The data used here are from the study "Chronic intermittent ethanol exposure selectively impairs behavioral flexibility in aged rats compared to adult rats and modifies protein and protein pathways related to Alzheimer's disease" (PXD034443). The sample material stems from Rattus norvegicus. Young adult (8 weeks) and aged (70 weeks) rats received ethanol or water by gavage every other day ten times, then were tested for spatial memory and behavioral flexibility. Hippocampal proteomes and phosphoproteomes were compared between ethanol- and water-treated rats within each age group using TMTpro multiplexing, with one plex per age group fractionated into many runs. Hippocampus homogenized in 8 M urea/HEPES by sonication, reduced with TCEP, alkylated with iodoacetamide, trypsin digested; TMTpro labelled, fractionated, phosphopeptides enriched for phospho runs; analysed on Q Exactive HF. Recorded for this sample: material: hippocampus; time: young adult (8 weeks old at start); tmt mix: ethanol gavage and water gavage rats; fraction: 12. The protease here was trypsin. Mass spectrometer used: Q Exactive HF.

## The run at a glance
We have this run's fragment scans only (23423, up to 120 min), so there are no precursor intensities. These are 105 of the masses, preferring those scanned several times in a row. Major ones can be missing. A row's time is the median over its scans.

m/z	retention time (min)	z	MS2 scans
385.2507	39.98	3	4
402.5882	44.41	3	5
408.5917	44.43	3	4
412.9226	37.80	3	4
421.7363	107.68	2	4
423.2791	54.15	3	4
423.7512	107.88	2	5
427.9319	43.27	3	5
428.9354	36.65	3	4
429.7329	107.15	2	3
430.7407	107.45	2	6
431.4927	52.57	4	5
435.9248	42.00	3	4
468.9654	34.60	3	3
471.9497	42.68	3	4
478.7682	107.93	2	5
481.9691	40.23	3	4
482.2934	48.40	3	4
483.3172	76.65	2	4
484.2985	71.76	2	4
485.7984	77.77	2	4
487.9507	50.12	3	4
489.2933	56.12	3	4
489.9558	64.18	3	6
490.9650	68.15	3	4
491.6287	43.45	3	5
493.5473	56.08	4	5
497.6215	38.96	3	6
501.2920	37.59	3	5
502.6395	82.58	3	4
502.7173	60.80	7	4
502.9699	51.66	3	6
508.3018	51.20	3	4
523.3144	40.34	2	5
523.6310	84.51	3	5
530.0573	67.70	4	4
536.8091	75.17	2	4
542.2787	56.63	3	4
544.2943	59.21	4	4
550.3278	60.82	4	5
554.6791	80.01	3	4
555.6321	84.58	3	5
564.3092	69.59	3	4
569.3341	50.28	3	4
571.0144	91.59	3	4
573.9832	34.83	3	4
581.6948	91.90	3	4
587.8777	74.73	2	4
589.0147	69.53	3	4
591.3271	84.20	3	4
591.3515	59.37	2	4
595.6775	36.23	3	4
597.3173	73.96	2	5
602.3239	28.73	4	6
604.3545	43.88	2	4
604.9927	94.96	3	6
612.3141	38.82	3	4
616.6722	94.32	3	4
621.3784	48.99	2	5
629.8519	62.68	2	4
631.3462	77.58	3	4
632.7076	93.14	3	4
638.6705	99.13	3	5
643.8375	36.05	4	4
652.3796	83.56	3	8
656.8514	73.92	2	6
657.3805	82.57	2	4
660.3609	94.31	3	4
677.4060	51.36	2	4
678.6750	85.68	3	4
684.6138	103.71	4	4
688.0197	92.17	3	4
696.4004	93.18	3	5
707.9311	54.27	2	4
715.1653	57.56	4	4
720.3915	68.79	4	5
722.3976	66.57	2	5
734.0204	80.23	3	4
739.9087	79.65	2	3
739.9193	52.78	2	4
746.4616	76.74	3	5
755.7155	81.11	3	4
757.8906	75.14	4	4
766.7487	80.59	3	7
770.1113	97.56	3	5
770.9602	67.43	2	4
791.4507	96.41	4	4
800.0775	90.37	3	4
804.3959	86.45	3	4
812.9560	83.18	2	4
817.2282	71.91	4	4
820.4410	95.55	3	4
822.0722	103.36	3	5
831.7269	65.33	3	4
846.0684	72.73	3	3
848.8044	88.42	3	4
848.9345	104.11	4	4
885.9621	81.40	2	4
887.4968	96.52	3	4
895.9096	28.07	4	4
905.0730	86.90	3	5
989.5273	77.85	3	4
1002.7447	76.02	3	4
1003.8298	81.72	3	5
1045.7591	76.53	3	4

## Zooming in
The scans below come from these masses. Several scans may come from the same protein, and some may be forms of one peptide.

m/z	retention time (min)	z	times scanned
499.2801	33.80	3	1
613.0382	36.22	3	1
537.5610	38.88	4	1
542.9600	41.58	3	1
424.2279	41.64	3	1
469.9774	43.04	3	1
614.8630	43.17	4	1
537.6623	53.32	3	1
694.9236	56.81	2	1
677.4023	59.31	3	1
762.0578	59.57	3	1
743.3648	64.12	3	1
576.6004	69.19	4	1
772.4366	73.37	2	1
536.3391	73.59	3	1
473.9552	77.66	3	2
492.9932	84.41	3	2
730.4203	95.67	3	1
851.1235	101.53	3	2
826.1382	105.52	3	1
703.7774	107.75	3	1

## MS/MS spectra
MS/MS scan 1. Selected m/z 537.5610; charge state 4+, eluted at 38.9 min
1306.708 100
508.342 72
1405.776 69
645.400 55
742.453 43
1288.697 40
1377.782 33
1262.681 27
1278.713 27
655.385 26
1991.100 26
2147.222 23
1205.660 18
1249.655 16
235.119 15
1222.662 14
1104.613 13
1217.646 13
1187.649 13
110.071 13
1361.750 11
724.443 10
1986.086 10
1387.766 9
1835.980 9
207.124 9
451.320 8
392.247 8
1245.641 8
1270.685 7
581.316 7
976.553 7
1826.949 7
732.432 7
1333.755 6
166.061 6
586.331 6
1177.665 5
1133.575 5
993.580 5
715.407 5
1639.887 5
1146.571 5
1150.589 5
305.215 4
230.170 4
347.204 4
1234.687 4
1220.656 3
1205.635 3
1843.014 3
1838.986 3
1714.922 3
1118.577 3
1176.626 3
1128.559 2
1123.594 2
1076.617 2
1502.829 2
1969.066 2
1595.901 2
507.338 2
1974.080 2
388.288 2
Proposed sequence: [+304.2071]-SPSRPFQTTVPHGK[+304.2071] (99%)
Protein: Syntaxin binding protein 5L (Stxbp5l, D3ZU84)
Peak assignments: imm(H) (110.071) | internal-PH-CO (207.124) | internal-PH (235.119) | intact tag (305.215) | b1 (392.247) | y1 (451.320) | y2 (508.342) | y3 (645.400) | b4-NH3 (715.407) | y4-H2O (724.443) | b4 (732.432) | y4 (742.453) | b6 (976.553) | a7 (1076.617) | b7 (1104.613) | a8 (1177.665) | b8-H2O (1187.649) | b8 (1205.660) | a9 (1278.713) | b9-H2O (1288.697) | b9 (1306.708) | a10 (1377.782) | b10-H2O (1387.766) | b10 (1405.776) | b11 (1502.829) | b12 (1639.887) | p (2147.222)

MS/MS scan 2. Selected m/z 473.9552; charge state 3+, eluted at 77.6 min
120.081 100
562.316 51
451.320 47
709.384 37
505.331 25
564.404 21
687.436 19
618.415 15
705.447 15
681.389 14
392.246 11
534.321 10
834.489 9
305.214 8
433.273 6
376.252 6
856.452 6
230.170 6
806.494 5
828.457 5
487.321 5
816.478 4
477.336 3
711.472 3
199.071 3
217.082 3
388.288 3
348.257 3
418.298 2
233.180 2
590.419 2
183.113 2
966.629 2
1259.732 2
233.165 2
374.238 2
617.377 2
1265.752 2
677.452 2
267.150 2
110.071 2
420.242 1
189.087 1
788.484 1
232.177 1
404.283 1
Proposed sequence: [+304.2071]-AGEFFLK[+304.2071] (99%)
Protein: Lipoyl synthase, mitochondrial (Lias, Q5XIH4)
Peak assignments: imm(F) (120.081) | intact tag (305.214) | a1 (348.257) | b1 (376.252) | b2 (433.273) | y1 (451.320) | a3 (534.321) | b3 (562.316) | y2 (564.404) | a4 (681.389) | b4 (709.384) | y3 (711.472) | a5 (828.457) | b5 (856.452)

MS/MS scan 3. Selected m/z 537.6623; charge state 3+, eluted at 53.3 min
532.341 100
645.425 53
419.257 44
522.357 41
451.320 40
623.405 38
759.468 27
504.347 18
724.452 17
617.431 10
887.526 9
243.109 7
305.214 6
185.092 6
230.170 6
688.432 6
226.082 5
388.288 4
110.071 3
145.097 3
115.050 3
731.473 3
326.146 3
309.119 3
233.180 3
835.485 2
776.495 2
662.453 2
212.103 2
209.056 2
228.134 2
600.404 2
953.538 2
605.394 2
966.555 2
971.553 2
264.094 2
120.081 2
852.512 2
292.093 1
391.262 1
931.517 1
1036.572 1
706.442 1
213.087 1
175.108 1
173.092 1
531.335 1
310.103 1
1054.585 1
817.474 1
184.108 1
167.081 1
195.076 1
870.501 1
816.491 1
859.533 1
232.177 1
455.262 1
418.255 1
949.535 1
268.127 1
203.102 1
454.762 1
Proposed sequence: [+304.2071]-NLINQTTAK[+304.2071] (99%)
Protein: Brefeldin A-inhibited guanine nucleotide-exchange protein 2 (Arfgef2, Q7TSU1) (or a close relative)
Peak assignments: internal-TA-CO (145.097) | internal-TA (173.092) | internal-TT-CO (175.108) | internal-TT-H2O (185.092) | internal-TT (203.102) | internal-IN (228.134) | internal-NQ (243.109) | intact tag (305.214) | a1 (391.262) | b1 (419.257) | y1 (451.320) | a2 (504.347) | y2 (522.357) | b2 (532.341) | y3-H2O (605.394) | a3 (617.431) | y3 (623.405) | b3 (645.425) | y4-H2O (706.442) | y4 (724.452) | a4 (731.473) | b4 (759.468) | y5-NH3 (835.485) | y5 (852.512) | a5 (859.533) | b5-NH3 (870.501) | b5 (887.526) | y6-NH3 (949.535) | y6 (966.555) | b6-NH3 (971.553)

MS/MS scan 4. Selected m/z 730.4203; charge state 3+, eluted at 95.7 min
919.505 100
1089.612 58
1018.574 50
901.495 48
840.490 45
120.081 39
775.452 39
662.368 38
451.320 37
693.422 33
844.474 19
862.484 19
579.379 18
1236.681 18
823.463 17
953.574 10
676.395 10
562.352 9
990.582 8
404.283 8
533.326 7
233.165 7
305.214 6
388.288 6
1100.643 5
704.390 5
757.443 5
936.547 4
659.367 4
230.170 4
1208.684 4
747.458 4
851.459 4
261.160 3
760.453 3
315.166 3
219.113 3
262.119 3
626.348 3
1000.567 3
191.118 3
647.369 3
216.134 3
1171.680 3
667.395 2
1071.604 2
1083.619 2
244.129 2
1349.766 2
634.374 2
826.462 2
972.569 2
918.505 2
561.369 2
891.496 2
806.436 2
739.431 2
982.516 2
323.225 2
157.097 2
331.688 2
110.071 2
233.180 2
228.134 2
Proposed sequence: [+304.2071]-VEEISGVAFIFNQK[+304.2071] (99%)
Protein: F-actin monooxygenase (Mical3, A0A8I6A4K7)
Peak assignments: imm(F) (120.081) | internal-GV (157.097) | internal-AF-CO (191.118) | internal-AF (219.113) | internal-GVA (228.134) | internal-FI-CO (233.165) | internal-SGV (244.129) | internal-FI (261.160) | internal-FN (262.119) | intact tag (305.214) | internal-SGVA (315.166) | b1 (404.283) | y1 (451.320) | b2 (533.326) | y2-H2O (561.369) | y2-NH3 (562.352) | y2 (579.379) | a3 (634.374) | b3 (662.368) | y3-NH3 (676.395) | y3 (693.422) | a4 (747.458) | b4-H2O (757.443) | b4 (775.452) | y4-NH3 (823.463) | y4 (840.490) | b5-H2O (844.474) | b5 (862.484) | b6-H2O (901.495) | b6 (919.505) | y5-NH3 (936.547) | y5 (953.574) | a7 (990.582) | b7-H2O (1000.567) | b7 (1018.574) | b8-H2O (1071.604) | y6-NH3 (1083.619) | b8 (1089.612) | y6 (1100.643) | y7 (1171.680) | a9 (1208.684) | b9 (1236.681) | b10 (1349.766)

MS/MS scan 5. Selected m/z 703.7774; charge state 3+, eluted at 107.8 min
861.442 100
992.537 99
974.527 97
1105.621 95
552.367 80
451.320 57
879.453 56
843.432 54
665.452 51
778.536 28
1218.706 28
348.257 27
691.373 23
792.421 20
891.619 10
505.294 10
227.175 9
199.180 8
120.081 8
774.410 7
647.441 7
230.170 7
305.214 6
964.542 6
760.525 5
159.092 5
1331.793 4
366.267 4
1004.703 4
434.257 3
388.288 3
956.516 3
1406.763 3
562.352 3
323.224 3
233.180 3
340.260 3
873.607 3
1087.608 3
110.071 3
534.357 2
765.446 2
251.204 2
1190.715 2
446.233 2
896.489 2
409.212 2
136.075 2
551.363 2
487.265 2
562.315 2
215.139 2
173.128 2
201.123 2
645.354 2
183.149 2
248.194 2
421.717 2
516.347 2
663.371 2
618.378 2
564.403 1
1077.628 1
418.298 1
Proposed sequence: [+304.2071]-EAWTSLLLLLLTK[+304.2071] (99%)
Protein: Brefeldin A-inhibited guanine nucleotide-exchange protein 2 (Arfgef2, Q7TSU1)
Peak assignments: imm(W) (159.092) | internal-SL-CO (173.128) | internal-LL-CO (199.180) | internal-SL (201.123) | internal-LT (215.139) | internal-LL (227.175) | intact tag (305.214) | internal-LLL (340.260) | b1 (434.257) | y1 (451.320) | b2 (505.294) | y2-H2O (534.357) | y2 (552.367) | y3-H2O (647.441) | y3 (665.452) | b3 (691.373) | y4-H2O (760.525) | b4-H2O (774.410) | y4 (778.536) | b4 (792.421) | b5-H2O (861.442) | y5-H2O (873.607) | b5 (879.453) | y5 (891.619) | a6 (964.542) | b6-H2O (974.527) | b6 (992.537) | y6 (1004.703) | a7 (1077.628) | b7-H2O (1087.608) | b7 (1105.621) | a8 (1190.715) | b8 (1218.706) | b9 (1331.793)

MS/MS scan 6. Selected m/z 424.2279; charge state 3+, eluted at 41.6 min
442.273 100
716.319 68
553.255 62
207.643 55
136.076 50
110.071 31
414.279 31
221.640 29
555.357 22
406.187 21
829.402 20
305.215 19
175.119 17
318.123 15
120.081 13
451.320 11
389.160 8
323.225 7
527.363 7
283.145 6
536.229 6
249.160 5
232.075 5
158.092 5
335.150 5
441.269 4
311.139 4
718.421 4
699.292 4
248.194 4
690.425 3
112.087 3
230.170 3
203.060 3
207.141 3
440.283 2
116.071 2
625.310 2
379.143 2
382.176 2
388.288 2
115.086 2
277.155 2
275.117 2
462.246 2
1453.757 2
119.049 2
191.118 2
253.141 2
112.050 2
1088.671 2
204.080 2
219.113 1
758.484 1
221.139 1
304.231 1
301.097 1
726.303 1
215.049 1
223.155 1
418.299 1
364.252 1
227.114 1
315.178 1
Proposed sequence: [+304.2071]-HLYFAC[+57.0215]R (99%)
Protein: Golgi apparatus protein 1 (Glg1, Q62638)
Peak assignments: imm(H) (110.071) | imm(R-NH3) (112.087) | imm(F) (120.081) | imm(Y) (136.076) | y1-NH3 (158.092) | y1 (175.119) | internal-FA-CO (191.118) | internal-AC[+57.0215]-CO (204.080) | internal-FA (219.113) | b1^2+ (221.640) | internal-AC[+57.0215] (232.075) | internal-LY-CO (249.160) | internal-LY (277.155) | internal-YF-CO (283.145) | intact tag (305.215) | internal-YF (311.139) | y2-NH3 (318.123) | y2 (335.150) | internal-FAC[+57.0215] (379.143) | internal-YFA (382.176) | y3-NH3 (389.160) | y3 (406.187) | a1 (414.279) | b1 (442.273) | a2 (527.363) | y4-NH3 (536.229) | y4 (553.255) | b2 (555.357) | a3 (690.425) | y5-NH3 (699.292) | y5 (716.319) | b3 (718.421) | y6 (829.402)

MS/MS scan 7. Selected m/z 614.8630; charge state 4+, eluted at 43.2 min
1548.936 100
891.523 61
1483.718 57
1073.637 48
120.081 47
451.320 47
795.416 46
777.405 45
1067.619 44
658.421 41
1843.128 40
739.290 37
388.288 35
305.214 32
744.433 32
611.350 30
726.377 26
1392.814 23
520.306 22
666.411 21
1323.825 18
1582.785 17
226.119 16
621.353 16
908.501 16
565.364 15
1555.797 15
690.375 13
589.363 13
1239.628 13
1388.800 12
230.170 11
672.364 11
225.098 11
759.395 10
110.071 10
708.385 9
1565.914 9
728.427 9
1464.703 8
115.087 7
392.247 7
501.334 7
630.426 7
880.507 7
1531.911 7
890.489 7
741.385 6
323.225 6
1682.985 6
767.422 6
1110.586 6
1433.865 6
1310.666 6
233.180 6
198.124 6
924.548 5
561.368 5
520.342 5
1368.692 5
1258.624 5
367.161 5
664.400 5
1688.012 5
Proposed sequence: [+304.2071]-SQTSSIPQK[+304.2071]PQTNK[+304.2071] (99%)
Protein: Ubiquitin associated protein 2-like (Ubap2l, A0A8I5ZUK2)
Peak assignments: intact tag (305.214) | b1 (392.247) | y1 (451.320) | b2 (520.306) | y2 (565.364) | b3 (621.353) | internal-PQK[+304.2071] (658.421) | y3 (666.411) | b4-H2O (690.375) | b4 (708.385) | a5 (767.422) | b5-H2O (777.405) | b5 (795.416) | a6 (880.507) | b6-H2O (890.489) | y5 (891.523) | b6 (908.501) | y6 (1323.825) | y7-H2O (1433.865) | y8-NH3 (1531.911) | y8 (1548.936) | b9 (1565.914)

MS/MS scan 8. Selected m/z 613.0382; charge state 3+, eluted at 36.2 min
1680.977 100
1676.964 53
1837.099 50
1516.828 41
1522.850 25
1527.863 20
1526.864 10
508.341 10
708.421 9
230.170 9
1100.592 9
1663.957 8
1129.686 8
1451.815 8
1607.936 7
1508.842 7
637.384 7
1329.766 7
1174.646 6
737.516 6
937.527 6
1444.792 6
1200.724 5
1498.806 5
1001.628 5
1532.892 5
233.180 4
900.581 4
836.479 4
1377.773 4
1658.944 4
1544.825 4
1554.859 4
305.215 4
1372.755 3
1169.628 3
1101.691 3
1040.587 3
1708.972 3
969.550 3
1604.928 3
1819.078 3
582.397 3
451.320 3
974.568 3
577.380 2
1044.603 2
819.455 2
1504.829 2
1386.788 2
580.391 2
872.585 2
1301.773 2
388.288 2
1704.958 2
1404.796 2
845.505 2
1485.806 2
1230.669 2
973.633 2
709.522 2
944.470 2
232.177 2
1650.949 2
Proposed sequence: [+304.2071]-K[+304.2071]YTQAEGK[+304.2071] (99%)
Protein: acylphosphatase (Acyp1, A0A0G2K899)
Peak assignments: intact tag (305.215) | y1 (451.320) | y2 (508.341) | y3 (637.384) | y4 (708.421) | a1 (709.522) | b1 (737.516) | y5-NH3 (819.455) | y5 (836.479) | a2 (872.585) | b2 (900.581) | y6 (937.527) | a3 (973.633) | b3 (1001.628) | y7 (1100.592) | a4 (1101.691) | b4 (1129.686) | b5 (1200.724) | a6 (1301.773) | b6 (1329.766) | b7 (1386.788) | p (1837.099)

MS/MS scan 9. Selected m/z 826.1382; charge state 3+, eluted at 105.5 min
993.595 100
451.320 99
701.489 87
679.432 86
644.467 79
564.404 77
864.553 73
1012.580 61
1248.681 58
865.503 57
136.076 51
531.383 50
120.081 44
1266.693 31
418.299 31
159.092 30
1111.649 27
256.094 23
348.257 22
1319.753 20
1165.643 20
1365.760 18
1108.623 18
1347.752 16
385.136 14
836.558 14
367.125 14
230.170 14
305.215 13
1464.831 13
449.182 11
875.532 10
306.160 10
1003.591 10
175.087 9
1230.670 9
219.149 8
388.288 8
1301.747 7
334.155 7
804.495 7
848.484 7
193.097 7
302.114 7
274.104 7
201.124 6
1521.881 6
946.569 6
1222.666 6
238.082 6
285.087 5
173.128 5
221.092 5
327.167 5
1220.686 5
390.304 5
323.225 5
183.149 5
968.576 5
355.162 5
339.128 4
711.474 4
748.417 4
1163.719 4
Proposed sequence: [+304.2071]-LLIGYEN[+0.9840]GTVVFWDLK[+304.2071] (99%)
Protein: Syntaxin binding protein 5L (Stxbp5l, D3ZU84)
Peak assignments: imm(F) (120.081) | imm(Y) (136.076) | imm(W) (159.092) | internal-TV-CO (173.128) | internal-GY-CO (193.097) | internal-TV (201.124) | internal-GY (221.092) | internal-N[+0.9840]GT-H2O (256.094) | internal-N[+0.9840]GT (274.104) | internal-WD (302.114) | intact tag (305.215) | internal-FW-CO (306.160) | internal-FW (334.155) | a1 (390.304) | b1 (418.299) | internal-FWD (449.182) | y1 (451.320) | b2 (531.383) | y2 (564.404) | b3 (644.467) | y3 (679.432) | b4 (701.489) | a5 (836.558) | y4-NH3 (848.484) | b5 (864.553) | y4 (865.503) | b6 (993.595) | y5 (1012.580) | b7 (1108.623) | y6 (1111.649) | b8 (1165.643) | b9-H2O (1248.681) | b9 (1266.693) | b10-H2O (1347.752) | b10 (1365.760) | b11 (1464.831)

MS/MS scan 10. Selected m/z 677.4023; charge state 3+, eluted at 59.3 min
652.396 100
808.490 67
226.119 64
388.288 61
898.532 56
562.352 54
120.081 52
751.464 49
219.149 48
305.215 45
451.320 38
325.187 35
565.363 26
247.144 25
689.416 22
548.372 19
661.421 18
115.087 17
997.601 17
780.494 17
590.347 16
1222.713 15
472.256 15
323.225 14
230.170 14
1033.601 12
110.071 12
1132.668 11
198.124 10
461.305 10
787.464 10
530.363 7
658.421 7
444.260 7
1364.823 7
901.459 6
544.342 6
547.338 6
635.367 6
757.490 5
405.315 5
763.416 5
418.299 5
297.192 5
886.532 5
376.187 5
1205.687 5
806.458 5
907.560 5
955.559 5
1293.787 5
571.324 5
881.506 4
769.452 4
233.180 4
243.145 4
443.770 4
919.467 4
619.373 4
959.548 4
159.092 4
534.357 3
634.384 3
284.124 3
Proposed sequence: FVEK[+304.2071]PQVFVSNK[+304.2071] (99%)
Protein: Mannose-1-phosphate guanylyltransferase catalytic subunit beta (Gmppb, A6I329)
Peak assignments: imm(F) (120.081) | internal-PQ-CO (198.124) | a2 (219.149) | internal-PQ (226.119) | b2 (247.144) | intact tag (305.215) | internal-PQV (325.187) | b3 (376.187) | y1 (451.320) | internal-PQVF (472.256) | internal-K[+304.2071]P (530.363) | internal-EK[+304.2071]-CO (534.357) | internal-EK[+304.2071]-H2O (544.342) | internal-EK[+304.2071] (562.352) | y2 (565.363) | internal-PQVFV (571.324) | y3-H2O (634.384) | y3-NH3 (635.367) | y3 (652.396) | internal-K[+304.2071]PQ (658.421) | internal-VEK[+304.2071] (661.421) | y4 (751.464) | internal-K[+304.2071]PQV (757.490) | a4 (780.494) | internal-EK[+304.2071]PQ (787.464) | b4 (808.490) | y5-NH3 (881.506) | y5 (898.532) | y6 (997.601) | b6 (1033.601) | b7 (1132.668) | y8-NH3 (1205.687) | y8 (1222.713)

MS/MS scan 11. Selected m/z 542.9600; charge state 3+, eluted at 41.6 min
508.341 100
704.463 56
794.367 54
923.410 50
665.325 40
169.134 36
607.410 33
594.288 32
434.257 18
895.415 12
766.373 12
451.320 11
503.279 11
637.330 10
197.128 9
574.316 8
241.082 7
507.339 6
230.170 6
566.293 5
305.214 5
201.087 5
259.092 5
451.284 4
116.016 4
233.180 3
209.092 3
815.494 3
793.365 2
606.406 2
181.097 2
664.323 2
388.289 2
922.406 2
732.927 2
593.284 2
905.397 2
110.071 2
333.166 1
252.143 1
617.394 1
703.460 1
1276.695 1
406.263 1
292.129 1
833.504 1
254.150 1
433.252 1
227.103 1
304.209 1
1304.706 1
Proposed sequence: [+304.2071]-EC[+57.0215]AEEPVGK[+304.2071] (99%)
Protein: Golgi apparatus protein 1 (Glg1, Q62638)
Peak assignments: internal-PV-CO (169.134) | internal-PV (197.128) | internal-AE (201.087) | internal-EP-H2O (209.092) | internal-EP (227.103) | internal-EE-H2O (241.082) | internal-PVG (254.150) | internal-EE (259.092) | y3^2+ (304.209) | intact tag (305.214) | a1 (406.263) | b1 (434.257) | y1 (451.320) | y2 (508.341) | a2 (566.293) | b2 (594.288) | y3 (607.410) | a3 (637.330) | b3 (665.325) | y4 (704.463) | a4 (766.373) | b4 (794.367) | y5-H2O (815.494) | y5 (833.504) | a5 (895.415) | b5-H2O (905.397) | b5 (923.410)

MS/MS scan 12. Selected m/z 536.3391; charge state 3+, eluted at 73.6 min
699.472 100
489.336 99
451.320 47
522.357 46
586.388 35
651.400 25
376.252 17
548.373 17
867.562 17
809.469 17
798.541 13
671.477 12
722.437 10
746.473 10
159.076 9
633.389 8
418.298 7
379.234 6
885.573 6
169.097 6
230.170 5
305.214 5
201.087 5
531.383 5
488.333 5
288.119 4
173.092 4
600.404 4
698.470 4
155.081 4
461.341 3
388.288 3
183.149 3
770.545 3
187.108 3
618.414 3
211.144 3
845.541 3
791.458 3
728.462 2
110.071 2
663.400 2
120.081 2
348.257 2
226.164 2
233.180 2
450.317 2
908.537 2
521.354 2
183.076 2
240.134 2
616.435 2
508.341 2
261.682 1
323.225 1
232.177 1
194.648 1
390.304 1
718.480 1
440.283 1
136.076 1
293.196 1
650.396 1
Proposed sequence: [+304.2071]-ALPLVSAEAK[+304.2071] (99%)
Protein: F-actin monooxygenase (Mical3, A0A8I6A4K7)
Peak assignments: internal-SA (159.076) | internal-VS-H2O (169.097) | internal-AE-CO (173.092) | internal-AE-H2O (183.076) | internal-LP-CO (183.149) | internal-VS (187.108) | internal-AE (201.087) | internal-LP (211.144) | y1^2+ (226.164) | y2^2+ (261.682) | internal-SAE (288.119) | intact tag (305.214) | a1 (348.257) | b1 (376.252) | y1 (451.320) | a2 (461.341) | b2 (489.336) | y2 (522.357) | b3 (586.388) | y3-H2O (633.389) | y3 (651.400) | a4 (671.477) | b4 (699.472) | y4 (722.437) | a5 (770.545) | y5-H2O (791.458) | b5 (798.541) | y5 (809.469) | b6-H2O (867.562) | b6 (885.573) | y6 (908.537)

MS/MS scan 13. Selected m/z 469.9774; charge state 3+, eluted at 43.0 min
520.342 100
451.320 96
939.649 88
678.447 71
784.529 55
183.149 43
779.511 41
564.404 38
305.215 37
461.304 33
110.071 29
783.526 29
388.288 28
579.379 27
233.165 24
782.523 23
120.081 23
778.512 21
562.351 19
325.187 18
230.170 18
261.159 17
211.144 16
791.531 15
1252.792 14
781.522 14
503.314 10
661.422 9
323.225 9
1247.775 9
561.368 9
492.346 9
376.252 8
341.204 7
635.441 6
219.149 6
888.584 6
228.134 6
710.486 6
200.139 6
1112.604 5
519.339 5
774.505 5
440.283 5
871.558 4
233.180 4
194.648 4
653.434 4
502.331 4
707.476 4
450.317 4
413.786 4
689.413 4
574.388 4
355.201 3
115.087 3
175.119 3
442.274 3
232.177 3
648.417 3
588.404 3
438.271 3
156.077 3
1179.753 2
Proposed sequence: SK[+304.2071]PLNLK[+304.2071] (99%)
Protein: Kinase suppressor of ras 2 (Ksr2, M0RBD3)
Peak assignments: intact tag (305.215) | internal-PLN (325.187) | internal-PLNL (438.271) | y1 (451.320) | a2 (492.346) | b2-H2O (502.331) | b2-NH3 (503.314) | b2 (520.342) | y2 (564.404) | y3-NH3 (661.422) | y3 (678.447) | y4-NH3 (774.505) | y4 (791.531) | y5-NH3 (871.558) | y5 (888.584)

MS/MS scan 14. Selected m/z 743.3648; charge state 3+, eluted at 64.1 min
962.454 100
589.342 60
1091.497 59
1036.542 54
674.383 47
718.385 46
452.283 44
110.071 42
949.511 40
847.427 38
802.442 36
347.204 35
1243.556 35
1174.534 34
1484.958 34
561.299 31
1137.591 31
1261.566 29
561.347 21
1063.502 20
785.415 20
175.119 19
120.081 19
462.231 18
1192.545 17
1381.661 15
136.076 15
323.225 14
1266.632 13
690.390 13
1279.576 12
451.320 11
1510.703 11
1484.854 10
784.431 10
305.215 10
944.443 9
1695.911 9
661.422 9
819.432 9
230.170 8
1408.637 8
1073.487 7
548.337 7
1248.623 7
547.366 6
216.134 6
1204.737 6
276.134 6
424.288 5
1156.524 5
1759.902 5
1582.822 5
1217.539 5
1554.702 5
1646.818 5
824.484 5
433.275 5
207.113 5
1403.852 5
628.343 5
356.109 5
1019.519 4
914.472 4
Proposed sequence: [+304.2071]-FHEEDETSFQLVDTAR (99%)
Protein: Eukaryotic translation initiation factor 3 subunit D (Eif3d, Q6AYK8)
Peak assignments: imm(H) (110.071) | imm(F) (120.081) | y1 (175.119) | internal-FQ (276.134) | intact tag (305.215) | y3 (347.204) | a1 (424.288) | b1 (452.283) | y4 (462.231) | y5 (561.299) | a2 (561.347) | b2 (589.342) | y6 (674.383) | a3 (690.390) | b3 (718.385) | y7-H2O (784.431) | y7-NH3 (785.415) | y7 (802.442) | a4 (819.432) | b4 (847.427) | b5-H2O (944.443) | y8 (949.511) | b5 (962.454) | y9-NH3 (1019.519) | y9 (1036.542) | a6 (1063.502) | b6-H2O (1073.487) | b6 (1091.497) | y10 (1137.591) | b7-H2O (1174.534) | b7 (1192.545) | y11-H2O (1248.623) | b8-H2O (1261.566) | y11 (1266.632) | b8 (1279.576) | y12 (1381.661) | b9-H2O (1408.637) | y13 (1510.703) | b10 (1554.702)

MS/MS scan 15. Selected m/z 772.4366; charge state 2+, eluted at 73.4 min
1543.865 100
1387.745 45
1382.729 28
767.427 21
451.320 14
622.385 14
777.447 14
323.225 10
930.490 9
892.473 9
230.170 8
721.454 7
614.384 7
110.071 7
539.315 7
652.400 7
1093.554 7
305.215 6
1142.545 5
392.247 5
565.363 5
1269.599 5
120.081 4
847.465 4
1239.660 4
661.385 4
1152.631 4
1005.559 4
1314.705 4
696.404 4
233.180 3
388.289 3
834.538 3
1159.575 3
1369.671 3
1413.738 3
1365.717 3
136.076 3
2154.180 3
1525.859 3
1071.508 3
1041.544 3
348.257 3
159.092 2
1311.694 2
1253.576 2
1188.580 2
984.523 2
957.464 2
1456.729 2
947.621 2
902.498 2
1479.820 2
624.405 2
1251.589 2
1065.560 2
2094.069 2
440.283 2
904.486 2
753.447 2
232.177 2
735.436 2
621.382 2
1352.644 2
Proposed sequence: [+304.2071]-SFIDYYK[+304.2071] (99%)
Protein: Heat shock 70 kDa protein 12A (Hspa12a, A0A8I6A691)
Peak assignments: imm(F) (120.081) | imm(Y) (136.076) | intact tag (305.215) | b1 (392.247) | y1 (451.320) | b2 (539.315) | y2 (614.384) | a3 (624.405) | b3 (652.400) | b4 (767.427) | y3 (777.447) | y4 (892.473) | a5 (902.498) | b5 (930.490) | y5 (1005.559) | a6 (1065.560) | b6 (1093.554) | y6 (1152.631) | p (1543.865)

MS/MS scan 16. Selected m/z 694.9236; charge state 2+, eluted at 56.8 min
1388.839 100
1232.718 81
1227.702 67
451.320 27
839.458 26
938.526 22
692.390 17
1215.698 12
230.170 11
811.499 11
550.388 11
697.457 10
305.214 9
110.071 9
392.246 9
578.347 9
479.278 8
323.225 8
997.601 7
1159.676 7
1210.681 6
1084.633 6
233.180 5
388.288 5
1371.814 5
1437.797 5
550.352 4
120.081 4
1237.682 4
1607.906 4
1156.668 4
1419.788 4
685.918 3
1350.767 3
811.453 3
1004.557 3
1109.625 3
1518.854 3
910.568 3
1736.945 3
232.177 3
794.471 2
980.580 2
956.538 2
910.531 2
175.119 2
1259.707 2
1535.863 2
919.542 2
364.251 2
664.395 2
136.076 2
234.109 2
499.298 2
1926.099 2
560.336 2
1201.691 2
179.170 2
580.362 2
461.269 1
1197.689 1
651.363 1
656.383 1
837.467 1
Proposed sequence: [+304.2071]-SSVNFVK[+304.2071] (99%)
Protein: a variant or close relative of Heat shock 70 kDa protein 12A (Hspa12a, A0A8I6A691)
Peak assignments: imm(F) (120.081) | intact tag (305.214) | a1 (364.251) | b1 (392.246) | y1 (451.320) | b2-H2O (461.269) | b2 (479.278) | y6^2+ (499.298) | a3 (550.352) | y2 (550.388) | b3-H2O (560.336) | b3 (578.347) | a4 (664.395) | p-H2O^2+ (685.918) | b4 (692.390) | y3 (697.457) | y4-NH3 (794.471) | y4 (811.499) | b5 (839.458) | a6 (910.531) | y5 (910.568) | b6 (938.526) | y6-NH3 (980.580) | y6 (997.601) | p (1388.839)

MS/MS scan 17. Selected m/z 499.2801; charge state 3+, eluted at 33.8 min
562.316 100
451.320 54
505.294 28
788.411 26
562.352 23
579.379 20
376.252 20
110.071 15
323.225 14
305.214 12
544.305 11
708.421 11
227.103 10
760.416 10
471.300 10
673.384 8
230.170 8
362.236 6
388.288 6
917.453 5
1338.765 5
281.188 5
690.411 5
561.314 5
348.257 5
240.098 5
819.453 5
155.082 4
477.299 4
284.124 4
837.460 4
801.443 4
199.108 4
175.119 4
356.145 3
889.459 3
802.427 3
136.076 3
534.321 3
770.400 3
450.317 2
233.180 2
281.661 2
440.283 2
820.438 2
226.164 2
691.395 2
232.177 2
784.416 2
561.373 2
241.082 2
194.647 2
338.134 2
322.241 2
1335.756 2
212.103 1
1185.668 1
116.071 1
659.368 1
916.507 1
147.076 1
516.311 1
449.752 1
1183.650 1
Proposed sequence: [+304.2071]-AEGPEEQK[+304.2071] (99%)
Protein: F-actin monooxygenase (Mical3, A0A8I6A4K7)
Peak assignments: internal-GP (155.082) | internal-PE-CO (199.108) | y1^2+ (226.164) | internal-PE (227.103) | internal-EGP (284.124) | intact tag (305.214) | internal-PEE-H2O (338.134) | a1 (348.257) | internal-PEE (356.145) | b1 (376.252) | y1 (451.320) | a2 (477.299) | b2 (505.294) | a3 (534.321) | b3-H2O (544.305) | b3 (562.316) | y2-NH3 (562.352) | y2 (579.379) | b4 (659.368) | y3-H2O (690.411) | y3-NH3 (691.395) | y3 (708.421) | a5 (760.416) | b5-H2O (770.400) | b5 (788.411) | y4-H2O (819.453) | y4-NH3 (820.438) | y4 (837.460) | a6 (889.459) | y5-H2O (916.507) | b6 (917.453)

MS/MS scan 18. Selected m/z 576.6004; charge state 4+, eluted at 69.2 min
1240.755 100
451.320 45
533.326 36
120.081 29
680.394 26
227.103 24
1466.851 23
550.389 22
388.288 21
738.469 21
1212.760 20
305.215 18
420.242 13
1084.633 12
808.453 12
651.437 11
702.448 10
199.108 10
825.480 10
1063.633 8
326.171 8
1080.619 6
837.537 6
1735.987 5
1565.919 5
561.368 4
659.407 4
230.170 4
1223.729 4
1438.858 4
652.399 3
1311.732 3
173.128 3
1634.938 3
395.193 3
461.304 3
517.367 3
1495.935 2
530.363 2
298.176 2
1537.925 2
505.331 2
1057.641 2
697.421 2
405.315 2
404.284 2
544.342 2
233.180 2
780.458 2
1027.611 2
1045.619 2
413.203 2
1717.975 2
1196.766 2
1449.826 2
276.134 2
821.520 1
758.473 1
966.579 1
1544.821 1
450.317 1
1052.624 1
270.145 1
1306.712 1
Proposed sequence: [+304.2071]-DLFQK[+304.2071]PEVSTVK[+304.2071] (99%)
Protein: Heat shock 70 kDa protein 12A (Hspa12a, A0A8I6A691)
Peak assignments: imm(F) (120.081) | internal-PE-CO (199.108) | internal-PE (227.103) | internal-FQ (276.134) | intact tag (305.215) | internal-PEV (326.171) | internal-PEVS (413.203) | b1 (420.242) | y1 (451.320) | a2 (505.331) | internal-K[+304.2071]P (530.363) | b2 (533.326) | y2 (550.389) | internal-QK[+304.2071] (561.368) | y3 (651.437) | a3 (652.399) | internal-K[+304.2071]PE (659.407) | b3 (680.394) | y4 (738.469) | internal-K[+304.2071]PEV (758.473) | a4 (780.458) | b4 (808.453) | internal-LFQK[+304.2071] (821.520) | y5 (837.537) | y6 (966.579) | y7-H2O (1045.619) | y7 (1063.633) | a5 (1212.760) | b5-NH3 (1223.729) | b5 (1240.755) | a7 (1438.858) | b7-NH3 (1449.826) | b7 (1466.851) | y8 (1495.935) | a8 (1537.925) | b8 (1565.919) | b9-H2O (1634.938) | b10-H2O (1735.987)

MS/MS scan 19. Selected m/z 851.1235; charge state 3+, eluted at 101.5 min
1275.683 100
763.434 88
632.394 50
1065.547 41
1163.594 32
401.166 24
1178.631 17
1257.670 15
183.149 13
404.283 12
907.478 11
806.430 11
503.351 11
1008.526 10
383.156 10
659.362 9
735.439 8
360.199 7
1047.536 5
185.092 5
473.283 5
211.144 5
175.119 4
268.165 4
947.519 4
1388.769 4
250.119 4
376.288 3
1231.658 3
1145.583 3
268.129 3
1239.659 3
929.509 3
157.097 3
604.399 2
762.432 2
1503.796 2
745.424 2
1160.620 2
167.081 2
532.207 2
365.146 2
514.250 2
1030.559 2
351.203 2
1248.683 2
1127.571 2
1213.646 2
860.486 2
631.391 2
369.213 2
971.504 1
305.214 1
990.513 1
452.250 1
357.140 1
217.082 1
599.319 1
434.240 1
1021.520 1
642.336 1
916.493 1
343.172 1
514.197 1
Proposed sequence: [+304.2071]-VVEMPSTDLPLGTTFWLGQR (99%)
Protein: Protein kinase C-binding protein NELL2 (Nell2, Q62918)
Peak assignments: internal-PS-CO (157.097) | internal-PS-H2O (167.081) | y1 (175.119) | internal-LP-CO (183.149) | internal-PS (185.092) | internal-LP (211.144) | internal-TD (217.082) | internal-PLG (268.165) | intact tag (305.214) | y3-NH3 (343.172) | y3 (360.199) | internal-PLGT (369.213) | a1 (376.288) | internal-PSTD (401.166) | b1 (404.283) | y4 (473.283) | b2 (503.351) | internal-PSTDL (514.250) | a3 (604.399) | b3 (632.394) | y5-NH3 (642.336) | y5 (659.362) | a4 (735.439) | b4-H2O (745.424) | b4 (763.434) | y6 (806.430) | b5 (860.486) | y7 (907.478) | b6-H2O (929.509) | b6 (947.519) | y8-H2O (990.513) | y8 (1008.526) | b7-H2O (1030.559) | y9-H2O (1047.536) | y9 (1065.547) | b8-H2O (1145.583) | y10-H2O (1160.620) | b8 (1163.594) | y10 (1178.631) | y11-H2O (1257.670) | y11 (1275.683) | y12 (1388.769) | y13 (1503.796)

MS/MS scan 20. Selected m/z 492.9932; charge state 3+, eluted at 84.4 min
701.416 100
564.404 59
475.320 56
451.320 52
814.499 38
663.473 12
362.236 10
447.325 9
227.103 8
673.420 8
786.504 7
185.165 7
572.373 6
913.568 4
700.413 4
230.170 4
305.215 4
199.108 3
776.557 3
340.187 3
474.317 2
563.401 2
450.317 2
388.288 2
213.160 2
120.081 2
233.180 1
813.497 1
Proposed sequence: [+304.2071]-GIPELVLK[+304.2071] (99%)
Protein: Integrin subunit alpha 6 (Itga6, A0ABK0LL92)
Peak assignments: internal-LV-CO (185.165) | internal-PE-CO (199.108) | internal-LV (213.160) | internal-PE (227.103) | intact tag (305.215) | internal-IPE (340.187) | b1 (362.236) | a2 (447.325) | y1 (451.320) | b2 (475.320) | y2 (564.404) | b3 (572.373) | y3 (663.473) | a4 (673.420) | b4 (701.416) | y4 (776.557) | a5 (786.504) | b5 (814.499) | b6 (913.568)

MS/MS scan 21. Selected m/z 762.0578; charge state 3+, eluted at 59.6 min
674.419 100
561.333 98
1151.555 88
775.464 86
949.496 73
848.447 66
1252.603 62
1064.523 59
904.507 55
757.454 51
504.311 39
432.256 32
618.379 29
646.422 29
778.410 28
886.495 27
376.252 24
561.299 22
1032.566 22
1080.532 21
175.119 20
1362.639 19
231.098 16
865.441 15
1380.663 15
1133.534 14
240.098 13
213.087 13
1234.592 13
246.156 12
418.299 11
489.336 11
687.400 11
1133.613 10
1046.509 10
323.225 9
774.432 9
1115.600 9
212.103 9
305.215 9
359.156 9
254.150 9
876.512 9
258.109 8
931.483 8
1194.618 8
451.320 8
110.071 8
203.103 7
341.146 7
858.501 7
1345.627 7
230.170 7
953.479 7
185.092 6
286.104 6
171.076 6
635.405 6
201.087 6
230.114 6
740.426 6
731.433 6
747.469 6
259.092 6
Proposed sequence: [+304.2071]-AQGLTEQTSDTSSLESVAR (99%)
Protein: Nuclear transcription factor, X-box binding 1 (Nfx1, A0ABK0M1C8)
Peak assignments: y1 (175.119) | internal-TE-CO (203.103) | internal-QT-H2O (212.103) | internal-TE-H2O (213.087) | internal-QT (230.114) | internal-TE (231.098) | internal-EQ-H2O (240.098) | y2 (246.156) | internal-EQ (258.109) | intact tag (305.215) | internal-TEQ-H2O (341.146) | internal-TEQ (359.156) | b1 (376.252) | y4 (432.256) | b2 (504.311) | y5 (561.299) | b3 (561.333) | a4 (646.422) | b4 (674.419) | a5 (747.469) | b5-H2O (757.454) | b5 (775.464) | y8 (848.447) | a6 (876.512) | b6-H2O (886.495) | b6 (904.507) | y9-H2O (931.483) | y9 (949.496) | b7 (1032.566) | y10-H2O (1046.509) | y10 (1064.523) | b8-H2O (1115.600) | y11-H2O (1133.534) | b8 (1133.613) | y11 (1151.555) | y12-H2O (1234.592) | y12 (1252.603) | y13-H2O (1362.639) | y13 (1380.663)

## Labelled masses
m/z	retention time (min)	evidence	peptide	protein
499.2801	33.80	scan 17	[+304.2071]-AEGPEEQK[+304.2071]	Mical3
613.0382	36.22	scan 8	[+304.2071]-K[+304.2071]YTQAEGK[+304.2071]	Acyp1
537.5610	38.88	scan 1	[+304.2071]-SPSRPFQTTVPHGK[+304.2071]	Stxbp5l
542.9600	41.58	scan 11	[+304.2071]-EC[+57.0215]AEEPVGK[+304.2071]	Glg1
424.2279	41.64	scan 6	[+304.2071]-HLYFAC[+57.0215]R	Glg1
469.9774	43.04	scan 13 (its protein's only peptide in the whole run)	SK[+304.2071]PLNLK[+304.2071]	Ksr2 (rests on one peptide)
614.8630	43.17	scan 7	[+304.2071]-SQTSSIPQK[+304.2071]PQTNK[+304.2071]	Ubap2l
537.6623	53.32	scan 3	[+304.2071]-NLINQTTAK[+304.2071]	Arfgef2 (or a close relative)
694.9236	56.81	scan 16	[+304.2071]-SSVNFVK[+304.2071]	a variant or close relative of Hspa12a
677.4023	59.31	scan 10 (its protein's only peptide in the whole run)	FVEK[+304.2071]PQVFVSNK[+304.2071]	Gmppb (rests on one peptide)
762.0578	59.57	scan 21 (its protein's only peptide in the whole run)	[+304.2071]-AQGLTEQTSDTSSLESVAR	Nfx1 (rests on one peptide)
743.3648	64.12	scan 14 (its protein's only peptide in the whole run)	[+304.2071]-FHEEDETSFQLVDTAR	Eif3d (rests on one peptide)
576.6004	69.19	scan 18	[+304.2071]-DLFQK[+304.2071]PEVSTVK[+304.2071]	Hspa12a
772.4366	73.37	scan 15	[+304.2071]-SFIDYYK[+304.2071]	Hspa12a
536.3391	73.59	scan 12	[+304.2071]-ALPLVSAEAK[+304.2071]	Mical3
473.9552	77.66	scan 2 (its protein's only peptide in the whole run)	[+304.2071]-AGEFFLK[+304.2071]	Lias (rests on one peptide)
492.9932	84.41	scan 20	[+304.2071]-GIPELVLK[+304.2071]	Itga6
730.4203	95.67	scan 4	[+304.2071]-VEEISGVAFIFNQK[+304.2071]	Mical3
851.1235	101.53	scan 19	[+304.2071]-VVEMPSTDLPLGTTFWLGQR	Nell2
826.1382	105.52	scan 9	[+304.2071]-LLIGYEN[+0.9840]GTVVFWDLK[+304.2071]	Stxbp5l
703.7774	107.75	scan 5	[+304.2071]-EAWTSLLLLLLTK[+304.2071]	Arfgef2

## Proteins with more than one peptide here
- Scans 1 and 9: 2 peptides of Syntaxin binding protein 5L (Stxbp5l, D3ZU84). These scans cover residues 223-238 and 280-293 of its 1185 residues.
- Scans 3 and 5: 2 peptides of Brefeldin A-inhibited guanine nucleotide-exchange protein 2 (Arfgef2, Q7TSU1). These scans cover residues 175-183 and 1714-1726 of its 1791 residues. 1 of the peptides could also come from a close relative.
- Scans 4, 12 and 17: 3 peptides of F-actin monooxygenase (Mical3, A0A8I6A4K7). These scans cover residues 260-273, 1410-1417 and 1783-1792 of its 2200 residues.
- Scans 6 and 11: 2 peptides of Golgi apparatus protein 1 (Glg1, Q62638). These scans cover residues 181-189 and 303-309 of its 1171 residues.
- Scans 15, 16 and 18: 3 peptides of Heat shock 70 kDa protein 12A (Hspa12a, A0A8I6A691) or of its close relatives.